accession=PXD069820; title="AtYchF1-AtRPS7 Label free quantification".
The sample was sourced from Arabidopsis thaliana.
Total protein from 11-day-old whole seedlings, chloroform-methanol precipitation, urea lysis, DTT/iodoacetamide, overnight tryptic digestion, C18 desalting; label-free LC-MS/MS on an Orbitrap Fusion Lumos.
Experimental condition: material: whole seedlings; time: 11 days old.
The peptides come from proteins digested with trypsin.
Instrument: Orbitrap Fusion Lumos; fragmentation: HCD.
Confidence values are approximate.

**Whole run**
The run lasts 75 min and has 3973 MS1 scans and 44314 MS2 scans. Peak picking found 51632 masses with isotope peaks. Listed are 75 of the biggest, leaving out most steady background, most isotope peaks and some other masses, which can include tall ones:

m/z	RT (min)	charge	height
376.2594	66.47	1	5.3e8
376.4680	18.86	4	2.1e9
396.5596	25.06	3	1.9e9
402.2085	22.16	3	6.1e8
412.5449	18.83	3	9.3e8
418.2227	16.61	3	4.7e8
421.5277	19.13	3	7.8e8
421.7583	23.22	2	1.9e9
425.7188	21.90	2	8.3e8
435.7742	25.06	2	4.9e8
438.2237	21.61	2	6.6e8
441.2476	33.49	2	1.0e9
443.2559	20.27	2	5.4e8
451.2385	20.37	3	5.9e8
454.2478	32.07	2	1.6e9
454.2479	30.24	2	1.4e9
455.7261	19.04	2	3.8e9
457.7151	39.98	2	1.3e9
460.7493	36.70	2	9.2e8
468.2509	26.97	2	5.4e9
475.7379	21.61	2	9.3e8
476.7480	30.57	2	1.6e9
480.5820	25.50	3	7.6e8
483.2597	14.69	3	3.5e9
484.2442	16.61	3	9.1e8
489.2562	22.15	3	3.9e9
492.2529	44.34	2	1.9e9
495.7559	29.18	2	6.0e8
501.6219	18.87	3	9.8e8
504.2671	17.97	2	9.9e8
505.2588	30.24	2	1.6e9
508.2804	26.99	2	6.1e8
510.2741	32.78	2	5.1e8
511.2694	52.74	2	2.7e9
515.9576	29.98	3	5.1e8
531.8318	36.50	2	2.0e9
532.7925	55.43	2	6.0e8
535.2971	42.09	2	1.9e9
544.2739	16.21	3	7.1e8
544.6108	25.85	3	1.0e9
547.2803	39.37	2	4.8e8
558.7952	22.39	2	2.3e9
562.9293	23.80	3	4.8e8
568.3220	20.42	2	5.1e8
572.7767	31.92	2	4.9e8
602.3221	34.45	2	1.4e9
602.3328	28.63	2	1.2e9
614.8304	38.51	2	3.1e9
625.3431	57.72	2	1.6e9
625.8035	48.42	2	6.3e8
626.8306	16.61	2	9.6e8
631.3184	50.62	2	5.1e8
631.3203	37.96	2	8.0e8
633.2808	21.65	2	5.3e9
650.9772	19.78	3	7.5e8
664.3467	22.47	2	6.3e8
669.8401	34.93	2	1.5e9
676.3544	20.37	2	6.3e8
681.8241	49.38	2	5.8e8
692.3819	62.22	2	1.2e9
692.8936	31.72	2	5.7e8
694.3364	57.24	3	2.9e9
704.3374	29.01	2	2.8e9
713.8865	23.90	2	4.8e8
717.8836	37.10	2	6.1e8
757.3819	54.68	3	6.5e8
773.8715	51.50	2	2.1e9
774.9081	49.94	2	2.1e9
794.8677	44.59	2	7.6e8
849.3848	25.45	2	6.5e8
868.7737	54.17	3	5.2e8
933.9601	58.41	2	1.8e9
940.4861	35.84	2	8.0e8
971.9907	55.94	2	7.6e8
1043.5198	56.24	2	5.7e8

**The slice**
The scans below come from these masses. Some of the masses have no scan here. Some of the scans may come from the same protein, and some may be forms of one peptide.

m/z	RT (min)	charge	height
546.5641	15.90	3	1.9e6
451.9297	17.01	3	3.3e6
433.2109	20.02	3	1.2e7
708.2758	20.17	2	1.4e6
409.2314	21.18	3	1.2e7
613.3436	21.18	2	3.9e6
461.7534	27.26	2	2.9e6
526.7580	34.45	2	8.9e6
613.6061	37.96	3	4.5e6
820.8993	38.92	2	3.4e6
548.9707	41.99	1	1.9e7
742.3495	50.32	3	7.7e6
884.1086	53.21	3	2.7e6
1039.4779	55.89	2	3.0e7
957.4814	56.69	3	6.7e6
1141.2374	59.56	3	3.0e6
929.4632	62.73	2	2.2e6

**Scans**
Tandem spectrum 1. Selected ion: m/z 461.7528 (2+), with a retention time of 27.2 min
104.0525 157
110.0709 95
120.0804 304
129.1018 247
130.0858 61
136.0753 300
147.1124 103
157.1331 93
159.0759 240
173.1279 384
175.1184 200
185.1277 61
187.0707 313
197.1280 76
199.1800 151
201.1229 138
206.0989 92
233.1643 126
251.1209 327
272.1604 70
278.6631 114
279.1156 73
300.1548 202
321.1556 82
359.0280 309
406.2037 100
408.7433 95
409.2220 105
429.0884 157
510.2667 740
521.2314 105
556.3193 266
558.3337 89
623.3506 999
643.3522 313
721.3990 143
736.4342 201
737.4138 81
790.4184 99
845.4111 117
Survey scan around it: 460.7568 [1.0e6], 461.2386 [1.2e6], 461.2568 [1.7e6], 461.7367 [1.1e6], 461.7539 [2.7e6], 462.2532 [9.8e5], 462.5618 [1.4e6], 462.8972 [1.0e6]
Candidate: DAIITAYR (confident)
Source protein: Pyruvate dehydrogenase E1 component subunit alpha-1, mitochondrial (E1 ALPHA, P52901)
Interpreted peaks: 175.12 = y1 +R | 409.22 = y3 +AY | 510.27 = y4 +T | 623.35 = y5 +I | 736.43 = y6 +I | 187.07 = b2 +DA | 300.15 = b3 +I | 321.16 = y2-NH3 | 159.08 = a2 | 272.16 = a3 | 157.13 = int AI-CO | 185.13 = int AI | 136.08 = imm Y

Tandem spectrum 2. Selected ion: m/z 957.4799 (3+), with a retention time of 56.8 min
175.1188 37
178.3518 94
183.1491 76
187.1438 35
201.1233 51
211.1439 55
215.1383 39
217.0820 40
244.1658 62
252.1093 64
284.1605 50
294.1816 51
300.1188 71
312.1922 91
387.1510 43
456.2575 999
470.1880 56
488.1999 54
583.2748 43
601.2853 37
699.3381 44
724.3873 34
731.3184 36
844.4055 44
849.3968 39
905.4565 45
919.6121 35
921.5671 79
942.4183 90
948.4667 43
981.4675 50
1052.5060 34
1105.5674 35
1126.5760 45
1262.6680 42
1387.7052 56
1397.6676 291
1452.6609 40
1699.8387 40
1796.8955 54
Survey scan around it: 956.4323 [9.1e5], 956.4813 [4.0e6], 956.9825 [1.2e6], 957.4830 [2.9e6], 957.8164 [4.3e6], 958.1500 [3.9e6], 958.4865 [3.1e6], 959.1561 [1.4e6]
Candidate: ISTDTTPITIETSLPFTAHLC[Carbamidomethyl]DPPSR (probable)
Source protein: Pyruvate dehydrogenase E1 component subunit alpha-1, mitochondrial (E1 ALPHA, P52901)
Interpreted peaks: 175.12 = y1 +R | 456.26 = y4 +PPS | 731.32 = y6 +C[Carbamidomethyl]D | 844.41 = y7 +L | 981.47 = y8 +H | 1052.51 = y9 +A | 1397.67 = y12 +PFT | 699.34 = y12^2+ | 1126.58 = y20^2+ | 201.12 = b2 +IS | 284.16 = b3-H2O | 601.29 = b6-H2O | 183.15 = int PI-CO | 187.14 = int IT-CO | 211.14 = int PI | 215.14 = int IT | 217.08 = int TD | 294.18 = int TPI-H2O | 312.19 = int TPI

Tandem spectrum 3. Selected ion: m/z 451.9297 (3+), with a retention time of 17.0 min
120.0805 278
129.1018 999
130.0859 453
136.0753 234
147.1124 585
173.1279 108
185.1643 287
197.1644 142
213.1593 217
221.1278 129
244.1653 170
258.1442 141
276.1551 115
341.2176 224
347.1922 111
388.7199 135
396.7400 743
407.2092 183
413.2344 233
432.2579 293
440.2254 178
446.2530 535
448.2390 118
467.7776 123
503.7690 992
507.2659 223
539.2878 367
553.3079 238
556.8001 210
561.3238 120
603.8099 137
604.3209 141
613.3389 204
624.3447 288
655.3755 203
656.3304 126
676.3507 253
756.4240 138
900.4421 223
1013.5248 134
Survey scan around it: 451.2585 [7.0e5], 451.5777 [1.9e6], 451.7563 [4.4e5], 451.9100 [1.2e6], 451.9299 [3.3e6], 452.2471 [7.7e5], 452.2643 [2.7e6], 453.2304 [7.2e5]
Candidate: KLVLSHDLATEK (confident)
Source protein: Pyruvate dehydrogenase E1 component subunit alpha-1, mitochondrial (E1 ALPHA, P52901)
Interpreted peaks: 147.11 = y1 +K | 276.16 = y2 +E | 448.24 = y4 +AT | 561.32 = y5 +L | 676.35 = y6 +D | 407.21 = y7^2+ +H | 900.44 = y8 +S | 1013.52 = y9 +L | 507.27 = y9^2+ | 556.80 = y10^2+ +V | 613.34 = y11^2+ +L | 129.10 = y1-H2O | 130.09 = y1-NH3 | 258.14 = y2-H2O | 388.72 = b7-NH3^2+ | 446.25 = prec-NH3^3+

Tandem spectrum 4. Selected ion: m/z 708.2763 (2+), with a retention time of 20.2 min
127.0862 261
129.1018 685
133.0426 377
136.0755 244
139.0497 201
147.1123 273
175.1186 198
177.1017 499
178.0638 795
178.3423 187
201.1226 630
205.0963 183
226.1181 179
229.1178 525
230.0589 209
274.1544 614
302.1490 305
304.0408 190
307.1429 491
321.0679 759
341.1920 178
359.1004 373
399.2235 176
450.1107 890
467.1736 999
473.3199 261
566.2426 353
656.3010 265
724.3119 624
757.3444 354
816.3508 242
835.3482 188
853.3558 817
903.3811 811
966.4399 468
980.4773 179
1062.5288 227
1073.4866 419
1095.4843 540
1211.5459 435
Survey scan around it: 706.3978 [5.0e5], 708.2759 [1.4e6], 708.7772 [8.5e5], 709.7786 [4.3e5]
Candidate: C[Carbamidomethyl]C[Carbamidomethyl]EIESAVC[Carbamidomethyl]C[Carbamidomethyl]K (confident)
Source protein: At1g09850 (XBCP3, Q0WVJ5)
Interpreted peaks: 147.11 = y1 +K | 307.14 = y2 +C[Carbamidomethyl] | 467.17 = y3 +C[Carbamidomethyl] | 566.24 = y4 +V | 724.31 = y6 +SA | 853.36 = y7 +E | 966.44 = y8 +I | 1095.48 = y9 +E | 321.07 = b2 +C[Carbamidomethyl]C[Carbamidomethyl] | 450.11 = b3 +E | 129.10 = y1-H2O | 835.35 = y7-H2O | 133.04 = a1

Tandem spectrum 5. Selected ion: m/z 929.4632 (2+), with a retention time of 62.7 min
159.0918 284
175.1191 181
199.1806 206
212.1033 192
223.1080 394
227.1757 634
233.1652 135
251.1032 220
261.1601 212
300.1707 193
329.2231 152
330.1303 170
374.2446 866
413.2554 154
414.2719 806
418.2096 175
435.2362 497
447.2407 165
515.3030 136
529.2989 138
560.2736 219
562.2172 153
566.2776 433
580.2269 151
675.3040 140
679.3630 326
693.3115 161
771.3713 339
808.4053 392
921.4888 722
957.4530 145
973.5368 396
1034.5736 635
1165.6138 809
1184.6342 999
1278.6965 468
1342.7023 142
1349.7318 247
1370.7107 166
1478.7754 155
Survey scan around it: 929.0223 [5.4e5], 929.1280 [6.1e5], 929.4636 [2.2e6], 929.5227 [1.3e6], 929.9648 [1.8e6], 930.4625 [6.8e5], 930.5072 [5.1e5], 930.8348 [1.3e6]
Candidate: SYEEALMILELMPYR (confident)
Source protein: Large ribosomal subunit protein uL22c (rpl22, P56795)
Interpreted peaks: 175.12 = y1 +R | 435.24 = y3 +PY | 566.28 = y4 +M | 679.36 = y5 +L | 808.41 = y6 +E | 921.49 = y7 +L | 1034.57 = y8 +I | 1165.61 = y9 +M | 1278.70 = y10 +L | 1349.73 = y11 +A | 1478.78 = y12 +E | 251.10 = b2 +SY | 580.23 = b5 +EEA | 693.31 = b6 +L | 418.21 = y3-NH3 | 562.22 = b5-H2O | 675.30 = b6-H2O | 223.11 = a2 | 330.13 = int EEA
Likely also present: LLFLWPNPSFIDPAVK, charge 2, m/z 929.02; its peaks: 227.18 = b2 | 374.24 = b3 | 414.27 = y4 | 529.30 = y5 | 973.54 = y9 | 1184.63 = y11 | 1370.71 = y12

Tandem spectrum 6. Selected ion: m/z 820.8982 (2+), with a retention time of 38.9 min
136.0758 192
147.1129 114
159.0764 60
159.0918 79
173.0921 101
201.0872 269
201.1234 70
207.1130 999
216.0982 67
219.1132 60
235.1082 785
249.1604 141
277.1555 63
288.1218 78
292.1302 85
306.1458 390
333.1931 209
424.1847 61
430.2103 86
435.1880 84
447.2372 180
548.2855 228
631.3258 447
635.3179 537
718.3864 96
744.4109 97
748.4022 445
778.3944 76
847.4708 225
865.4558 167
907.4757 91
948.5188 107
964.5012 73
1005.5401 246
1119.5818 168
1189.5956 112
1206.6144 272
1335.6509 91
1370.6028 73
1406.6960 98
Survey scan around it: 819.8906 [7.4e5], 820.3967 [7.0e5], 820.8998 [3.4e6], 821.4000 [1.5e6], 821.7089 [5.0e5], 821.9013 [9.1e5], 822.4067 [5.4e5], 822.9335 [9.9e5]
Candidate: SFAESNGTVLSTNWK (confident)
Source protein: Protein SGT1 homolog B (SGT1B, Q9SUT5)
Interpreted peaks: 147.11 = y1 +K | 333.19 = y2 +W | 447.24 = y3 +N | 548.29 = y4 +T | 635.32 = y5 +S | 748.40 = y6 +L | 847.47 = y7 +V | 948.52 = y8 +T | 1005.54 = y9 +G | 1119.58 = y10 +N | 1206.61 = y11 +S | 1335.65 = y12 +E | 1406.70 = y13 +A | 235.11 = b2 +SF | 306.15 = b3 +A | 435.19 = b4 +E | 430.21 = y3-NH3 | 1189.60 = y11-NH3 | 207.11 = a2 | 159.08 = int GT | 173.09 = int AE-CO | 201.09 = int AE | 201.12 = int TV | 216.10 = int TN | 219.11 = int FA | 288.12 = int AES | 159.09 = imm W

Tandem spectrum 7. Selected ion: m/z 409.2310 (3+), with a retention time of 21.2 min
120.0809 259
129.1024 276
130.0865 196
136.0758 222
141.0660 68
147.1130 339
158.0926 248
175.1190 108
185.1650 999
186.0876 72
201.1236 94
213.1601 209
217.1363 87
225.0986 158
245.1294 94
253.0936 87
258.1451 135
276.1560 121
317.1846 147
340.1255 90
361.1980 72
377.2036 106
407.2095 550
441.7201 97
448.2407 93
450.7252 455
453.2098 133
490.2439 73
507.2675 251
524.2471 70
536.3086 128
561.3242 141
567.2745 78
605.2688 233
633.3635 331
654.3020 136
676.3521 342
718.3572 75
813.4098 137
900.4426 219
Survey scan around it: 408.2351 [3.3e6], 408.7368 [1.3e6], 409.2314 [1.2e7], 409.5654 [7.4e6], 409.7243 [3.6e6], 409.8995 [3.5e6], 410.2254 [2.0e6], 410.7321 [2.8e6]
Compared with scan 3, this peptide measures about 128.10 Da lighter. Shared peaks include that scan's y1, y2, y4, y5, y6, y7^2+, y8 and y9^2+.
Candidate: LVLSHDLATEK (confident)
Source protein: Pyruvate dehydrogenase E1 component subunit alpha-1, mitochondrial (E1 ALPHA, P52901)
Interpreted peaks: 147.11 = y1 +K | 276.16 = y2 +E | 377.20 = y3 +T | 448.24 = y4 +A | 561.32 = y5 +L | 676.35 = y6 +D | 813.41 = y7 +H | 407.21 = y7^2+ | 900.44 = y8 +S | 450.73 = y8^2+ | 507.27 = y9^2+ +L | 213.16 = b2 +LV | 129.10 = y1-H2O | 130.09 = y1-NH3 | 258.15 = y2-H2O | 441.72 = y8-H2O^2+ | 185.17 = a2 | 201.12 = int LS | 225.10 = int SH | 253.09 = int HD | 340.13 = int SHD | 453.21 = int LSHD

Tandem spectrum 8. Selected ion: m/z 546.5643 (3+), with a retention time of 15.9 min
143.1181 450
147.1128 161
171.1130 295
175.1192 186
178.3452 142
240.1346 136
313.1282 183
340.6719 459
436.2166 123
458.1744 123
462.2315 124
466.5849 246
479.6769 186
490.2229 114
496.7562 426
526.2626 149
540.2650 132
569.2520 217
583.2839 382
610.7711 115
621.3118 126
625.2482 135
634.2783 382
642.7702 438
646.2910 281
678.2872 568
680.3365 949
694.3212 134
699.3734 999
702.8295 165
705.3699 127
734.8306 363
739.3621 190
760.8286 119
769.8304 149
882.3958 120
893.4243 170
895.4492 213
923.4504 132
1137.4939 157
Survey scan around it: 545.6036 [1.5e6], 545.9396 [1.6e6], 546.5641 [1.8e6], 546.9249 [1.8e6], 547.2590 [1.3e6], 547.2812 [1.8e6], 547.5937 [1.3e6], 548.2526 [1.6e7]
Candidate: [Carbamyl]-YHGHSMSDPGSTYR (unlikely)
Source protein: Pyruvate dehydrogenase E1 component subunit alpha-1, mitochondrial (E1 ALPHA, P52901) (or a close relative), if the peptide is right
Interpreted peaks: 175.12 = y1 +R | 526.26 = y4 +STY | 583.28 = y5 +G | 680.34 = y6 +P | 340.67 = y6^2+ | 882.40 = y8 +SD | 625.25 = b5 | 313.13 = b5^2+ | 479.68 = b8^2+ +MSD

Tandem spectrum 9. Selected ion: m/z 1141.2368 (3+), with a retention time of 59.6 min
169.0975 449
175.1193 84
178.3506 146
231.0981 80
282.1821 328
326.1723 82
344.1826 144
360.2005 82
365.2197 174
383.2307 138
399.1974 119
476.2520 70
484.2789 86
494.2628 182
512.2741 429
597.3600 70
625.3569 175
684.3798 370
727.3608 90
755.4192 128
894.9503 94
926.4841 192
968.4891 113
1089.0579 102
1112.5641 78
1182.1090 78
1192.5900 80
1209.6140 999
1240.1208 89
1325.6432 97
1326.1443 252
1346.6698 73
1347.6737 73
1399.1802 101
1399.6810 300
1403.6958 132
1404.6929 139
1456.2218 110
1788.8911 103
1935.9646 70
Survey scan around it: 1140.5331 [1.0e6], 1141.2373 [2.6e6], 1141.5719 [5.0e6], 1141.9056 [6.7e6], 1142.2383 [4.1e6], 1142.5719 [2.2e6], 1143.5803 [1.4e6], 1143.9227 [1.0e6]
Candidate: DAIITAYRDHC[Carbamidomethyl]IFLGRGGSLHEVFSELMGR as its M+1 isotope (possible)
Source protein: Pyruvate dehydrogenase E1 component subunit alpha-1, mitochondrial (E1 ALPHA, P52901), if the peptide is right
Interpreted peaks: 175.12 = y1 +R | 1404.69 = y12 | 1192.59 = y21-H2O^2+ | 1399.68 = b25-H2O^2+

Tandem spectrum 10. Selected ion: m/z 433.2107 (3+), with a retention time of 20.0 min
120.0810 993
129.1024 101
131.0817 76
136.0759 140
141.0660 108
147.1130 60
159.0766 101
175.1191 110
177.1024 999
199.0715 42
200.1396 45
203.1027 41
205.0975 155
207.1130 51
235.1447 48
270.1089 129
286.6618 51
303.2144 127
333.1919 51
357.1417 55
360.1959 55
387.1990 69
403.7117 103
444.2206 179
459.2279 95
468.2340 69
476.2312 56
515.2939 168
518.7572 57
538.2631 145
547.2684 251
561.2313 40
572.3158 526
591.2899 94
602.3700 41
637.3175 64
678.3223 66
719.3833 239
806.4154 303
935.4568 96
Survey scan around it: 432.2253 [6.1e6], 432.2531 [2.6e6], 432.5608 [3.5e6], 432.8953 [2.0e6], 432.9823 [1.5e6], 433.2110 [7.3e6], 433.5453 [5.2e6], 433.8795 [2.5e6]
Candidate: GFGTESFGPDRK (confident)
Source protein: Pyruvate dehydrogenase E1 component subunit alpha-1, mitochondrial (E1 ALPHA, P52901)
Interpreted peaks: 147.11 = y1 +K | 303.21 = y2 +R | 515.29 = y4 +PD | 572.32 = y5 +G | 286.66 = y5^2+ | 719.38 = y6 +F | 360.20 = y6^2+ | 806.42 = y7 +S | 403.71 = y7^2+ | 935.46 = y8 +E | 468.23 = y8^2+ | 518.76 = y9^2+ +T | 547.27 = y10^2+ +G | 205.10 = b2 +GF | 129.10 = y1-H2O | 459.23 = y8-H2O^2+ | 538.26 = y10-H2O^2+ | 561.23 = b6-H2O | 177.10 = a2 | 131.08 = int GT-CO | 141.07 = int GT-H2O | 159.08 = int GT | 270.11 = int GPD | 120.08 = imm F

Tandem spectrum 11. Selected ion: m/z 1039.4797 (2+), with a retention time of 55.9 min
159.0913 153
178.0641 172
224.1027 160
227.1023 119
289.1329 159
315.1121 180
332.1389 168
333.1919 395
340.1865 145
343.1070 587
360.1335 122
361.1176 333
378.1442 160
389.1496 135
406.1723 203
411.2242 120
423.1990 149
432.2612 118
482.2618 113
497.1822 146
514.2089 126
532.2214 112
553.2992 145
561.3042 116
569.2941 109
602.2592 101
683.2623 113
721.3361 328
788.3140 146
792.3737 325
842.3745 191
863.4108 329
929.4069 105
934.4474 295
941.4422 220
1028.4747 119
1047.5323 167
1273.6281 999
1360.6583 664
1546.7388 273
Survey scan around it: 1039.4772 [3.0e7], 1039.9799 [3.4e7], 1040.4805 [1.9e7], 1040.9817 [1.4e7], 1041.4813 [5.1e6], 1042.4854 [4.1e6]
Candidate: unknown

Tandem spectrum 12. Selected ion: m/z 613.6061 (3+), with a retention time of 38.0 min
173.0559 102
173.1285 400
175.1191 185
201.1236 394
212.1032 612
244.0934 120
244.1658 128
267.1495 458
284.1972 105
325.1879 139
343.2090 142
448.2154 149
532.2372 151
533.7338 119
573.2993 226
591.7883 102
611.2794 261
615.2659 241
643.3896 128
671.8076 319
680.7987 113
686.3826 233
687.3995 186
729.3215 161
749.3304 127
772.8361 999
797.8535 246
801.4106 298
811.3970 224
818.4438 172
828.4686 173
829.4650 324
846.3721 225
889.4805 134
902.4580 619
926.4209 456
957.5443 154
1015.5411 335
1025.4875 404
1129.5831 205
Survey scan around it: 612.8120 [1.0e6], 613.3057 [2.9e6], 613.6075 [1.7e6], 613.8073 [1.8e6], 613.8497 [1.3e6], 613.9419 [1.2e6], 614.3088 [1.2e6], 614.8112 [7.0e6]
Candidate: FFSDIYSSADEDMRR (confident)
Source protein: Protein SGT1 homolog B (SGT1B, Q9SUT5)
Interpreted peaks: 175.12 = y1 +R | 533.73 = y9^2+ | 615.27 = y10^2+ +Y | 671.81 = y11^2+ +I | 729.32 = y12^2+ +D | 772.84 = y13^2+ +S | 846.37 = y14^2+ +F | 267.15 = a2
Likely also present: SLVDSLYGTDR, charge 2, m/z 613.31; its peaks: 201.12 = b2 | 448.22 = y4 | 611.28 = y5 | 811.40 = y7 | 926.42 = y8 | 1025.49 = y9

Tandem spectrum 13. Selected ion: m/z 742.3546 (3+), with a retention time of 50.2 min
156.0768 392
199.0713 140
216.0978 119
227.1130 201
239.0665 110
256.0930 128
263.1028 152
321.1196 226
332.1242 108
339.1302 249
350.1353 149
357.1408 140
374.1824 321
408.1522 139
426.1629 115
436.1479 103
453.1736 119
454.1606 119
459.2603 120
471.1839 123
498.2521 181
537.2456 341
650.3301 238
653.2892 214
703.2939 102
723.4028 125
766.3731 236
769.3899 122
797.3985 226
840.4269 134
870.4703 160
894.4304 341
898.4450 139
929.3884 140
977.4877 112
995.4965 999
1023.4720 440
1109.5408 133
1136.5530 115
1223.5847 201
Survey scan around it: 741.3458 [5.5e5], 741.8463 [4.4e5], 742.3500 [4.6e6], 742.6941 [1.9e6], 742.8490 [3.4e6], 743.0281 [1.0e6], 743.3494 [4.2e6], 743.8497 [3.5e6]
Candidate: AKDC[Carbamidomethyl]PMPEPSELFTNVYVK (possible)
Source protein: Pyruvate dehydrogenase E1 component subunit alpha-1, mitochondrial (E1 ALPHA, P52901), if the peptide is right
Interpreted peaks: 723.40 = y6 | 870.47 = y7 +F | 703.29 = b6 | 929.39 = b8 +PE
Likely also present: FDSLEQLDEFSR, charge 2, m/z 743.35; its peaks: 263.10 = b2 | 350.14 = b3 | 653.29 = y5 | 766.37 = y6 | 894.43 = y7 | 1023.47 = y8 | 1136.55 = y9 | 1223.58 = y10

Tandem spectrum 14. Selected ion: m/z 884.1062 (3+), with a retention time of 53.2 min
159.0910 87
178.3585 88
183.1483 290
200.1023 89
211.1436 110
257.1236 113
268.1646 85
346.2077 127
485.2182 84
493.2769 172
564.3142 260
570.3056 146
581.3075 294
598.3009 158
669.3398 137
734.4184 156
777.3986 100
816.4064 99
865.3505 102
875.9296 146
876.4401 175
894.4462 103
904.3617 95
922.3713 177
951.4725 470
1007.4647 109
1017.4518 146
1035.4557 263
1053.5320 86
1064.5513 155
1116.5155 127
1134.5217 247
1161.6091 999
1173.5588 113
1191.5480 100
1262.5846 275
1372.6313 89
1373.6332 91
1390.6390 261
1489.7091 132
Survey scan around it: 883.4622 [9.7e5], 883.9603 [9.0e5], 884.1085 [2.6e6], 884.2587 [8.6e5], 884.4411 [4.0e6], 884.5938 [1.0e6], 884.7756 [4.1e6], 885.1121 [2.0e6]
Candidate: ESSFYGGHGIVGAQVPLGC[Carbamidomethyl]GIAFAQK (confident)
Source protein: Pyruvate dehydrogenase E1 component subunit alpha-1, mitochondrial (E1 ALPHA, P52901)
Interpreted peaks: 346.21 = y3 +AQK | 493.28 = y4 +F | 564.31 = y5 +A | 734.42 = y7 +GI | 894.45 = y8 +C[Carbamidomethyl] | 951.47 = y9 +G | 1064.55 = y10 +L | 1161.61 = y11 +P | 581.31 = y11^2+ | 865.35 = b8 | 922.37 = b9 +G | 1035.46 = b10 +I | 1134.52 = b11 +V | 1191.55 = b12 +G | 1262.58 = b13 +A | 1390.64 = b14 +Q | 1489.71 = b15 +V | 904.36 = b9-H2O | 1017.45 = b10-H2O | 1116.52 = b11-H2O | 1372.63 = b14-H2O | 1007.46 = a10 | 183.15 = int PL-CO | 200.10 = int AQ | 211.14 = int PL | 257.12 = int GAQ | 268.16 = int PLG | 485.22 = int PLGC[Carbamidomethyl]G | 598.30 = int PLGC[Carbamidomethyl]GI | 1373.63 = b14-H2O iso1

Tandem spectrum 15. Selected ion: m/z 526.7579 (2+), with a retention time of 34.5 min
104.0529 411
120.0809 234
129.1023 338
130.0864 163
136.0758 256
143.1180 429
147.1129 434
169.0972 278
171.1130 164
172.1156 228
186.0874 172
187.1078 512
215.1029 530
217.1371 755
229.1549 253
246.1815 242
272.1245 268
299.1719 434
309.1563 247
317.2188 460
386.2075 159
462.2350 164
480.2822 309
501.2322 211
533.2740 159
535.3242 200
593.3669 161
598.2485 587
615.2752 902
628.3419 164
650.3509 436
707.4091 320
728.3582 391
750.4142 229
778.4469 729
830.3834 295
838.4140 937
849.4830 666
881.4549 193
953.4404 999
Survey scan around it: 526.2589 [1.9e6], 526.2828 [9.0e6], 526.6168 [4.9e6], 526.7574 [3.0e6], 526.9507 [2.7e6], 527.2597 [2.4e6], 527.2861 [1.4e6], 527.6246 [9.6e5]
Candidate: VDGMDAFAVK (confident)
Source protein: Pyruvate dehydrogenase E1 component subunit alpha-1, mitochondrial (E1 ALPHA, P52901)
Interpreted peaks: 147.11 = y1 +K | 246.18 = y2 +V | 317.22 = y3 +A | 535.32 = y5 +AF | 650.35 = y6 +D | 838.41 = y8 +GM | 953.44 = y9 +D | 215.10 = b2 +VD | 272.12 = b3 +G | 129.10 = y1-H2O | 130.09 = y1-NH3 | 229.15 = y2-NH3 | 187.11 = a2 | 143.12 = int AV-CO | 171.11 = int AV | 104.05 = imm M | 120.08 = imm F
Likely also present: DKAADNIAANLYAVK, charge 3, m/z 526.28; its peaks: 480.28 = y4 | 501.23 = b5 | 593.37 = y5 | 615.28 = b6 | 707.41 = y6 | 728.36 = b7 | 778.45 = y7 | 849.48 = y8

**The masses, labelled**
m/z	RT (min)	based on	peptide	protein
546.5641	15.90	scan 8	[Carbamyl]-YHGHSMSDPGSTYR (only a guess)	E1 ALPHA (or a close relative), if the peptide is right
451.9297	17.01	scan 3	KLVLSHDLATEK	E1 ALPHA
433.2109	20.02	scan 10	GFGTESFGPDRK	E1 ALPHA
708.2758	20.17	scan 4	C[Carbamidomethyl]C[Carbamidomethyl]EIESAVC[Carbamidomethyl]C[Carbamidomethyl]K	XBCP3
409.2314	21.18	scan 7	LVLSHDLATEK	E1 ALPHA
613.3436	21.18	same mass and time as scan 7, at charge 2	LVLSHDLATEK	E1 ALPHA
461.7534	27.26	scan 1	DAIITAYR	E1 ALPHA
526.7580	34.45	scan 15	VDGMDAFAVK	E1 ALPHA
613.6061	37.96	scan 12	FFSDIYSSADEDMRR	SGT1B
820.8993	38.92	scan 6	SFAESNGTVLSTNWK	SGT1B
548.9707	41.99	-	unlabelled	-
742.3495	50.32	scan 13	AKDC[Carbamidomethyl]PMPEPSELFTNVYVK (uncertain)	E1 ALPHA, if the peptide is right
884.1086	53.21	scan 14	ESSFYGGHGIVGAQVPLGC[Carbamidomethyl]GIAFAQK	E1 ALPHA
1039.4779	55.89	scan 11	unlabelled	-
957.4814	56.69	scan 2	ISTDTTPITIETSLPFTAHLC[Carbamidomethyl]DPPSR	E1 ALPHA
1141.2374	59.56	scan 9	DAIITAYRDHC[Carbamidomethyl]IFLGRGGSLHEVFSELMGR as its M+1 isotope (only a guess)	E1 ALPHA, if the peptide is right
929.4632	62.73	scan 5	SYEEALMILELMPYR	rpl22

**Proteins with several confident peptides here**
- Scans 1, 2, 3, 7, 10, 14 and 15: 7 peptides of Pyruvate dehydrogenase E1 component subunit alpha-1, mitochondrial (E1 ALPHA, P52901). These scans cover residues 25-50, 110-117, 157-182, 254-263, 321-332 and 371-382 of its 389 residues. Scans 8, 9 and 13 may belong here too.
- Scans 6 and 12: 2 peptides of Protein SGT1 homolog B (SGT1B, Q9SUT5). These scans cover residues 303-317 and 322-336 of its 358 residues.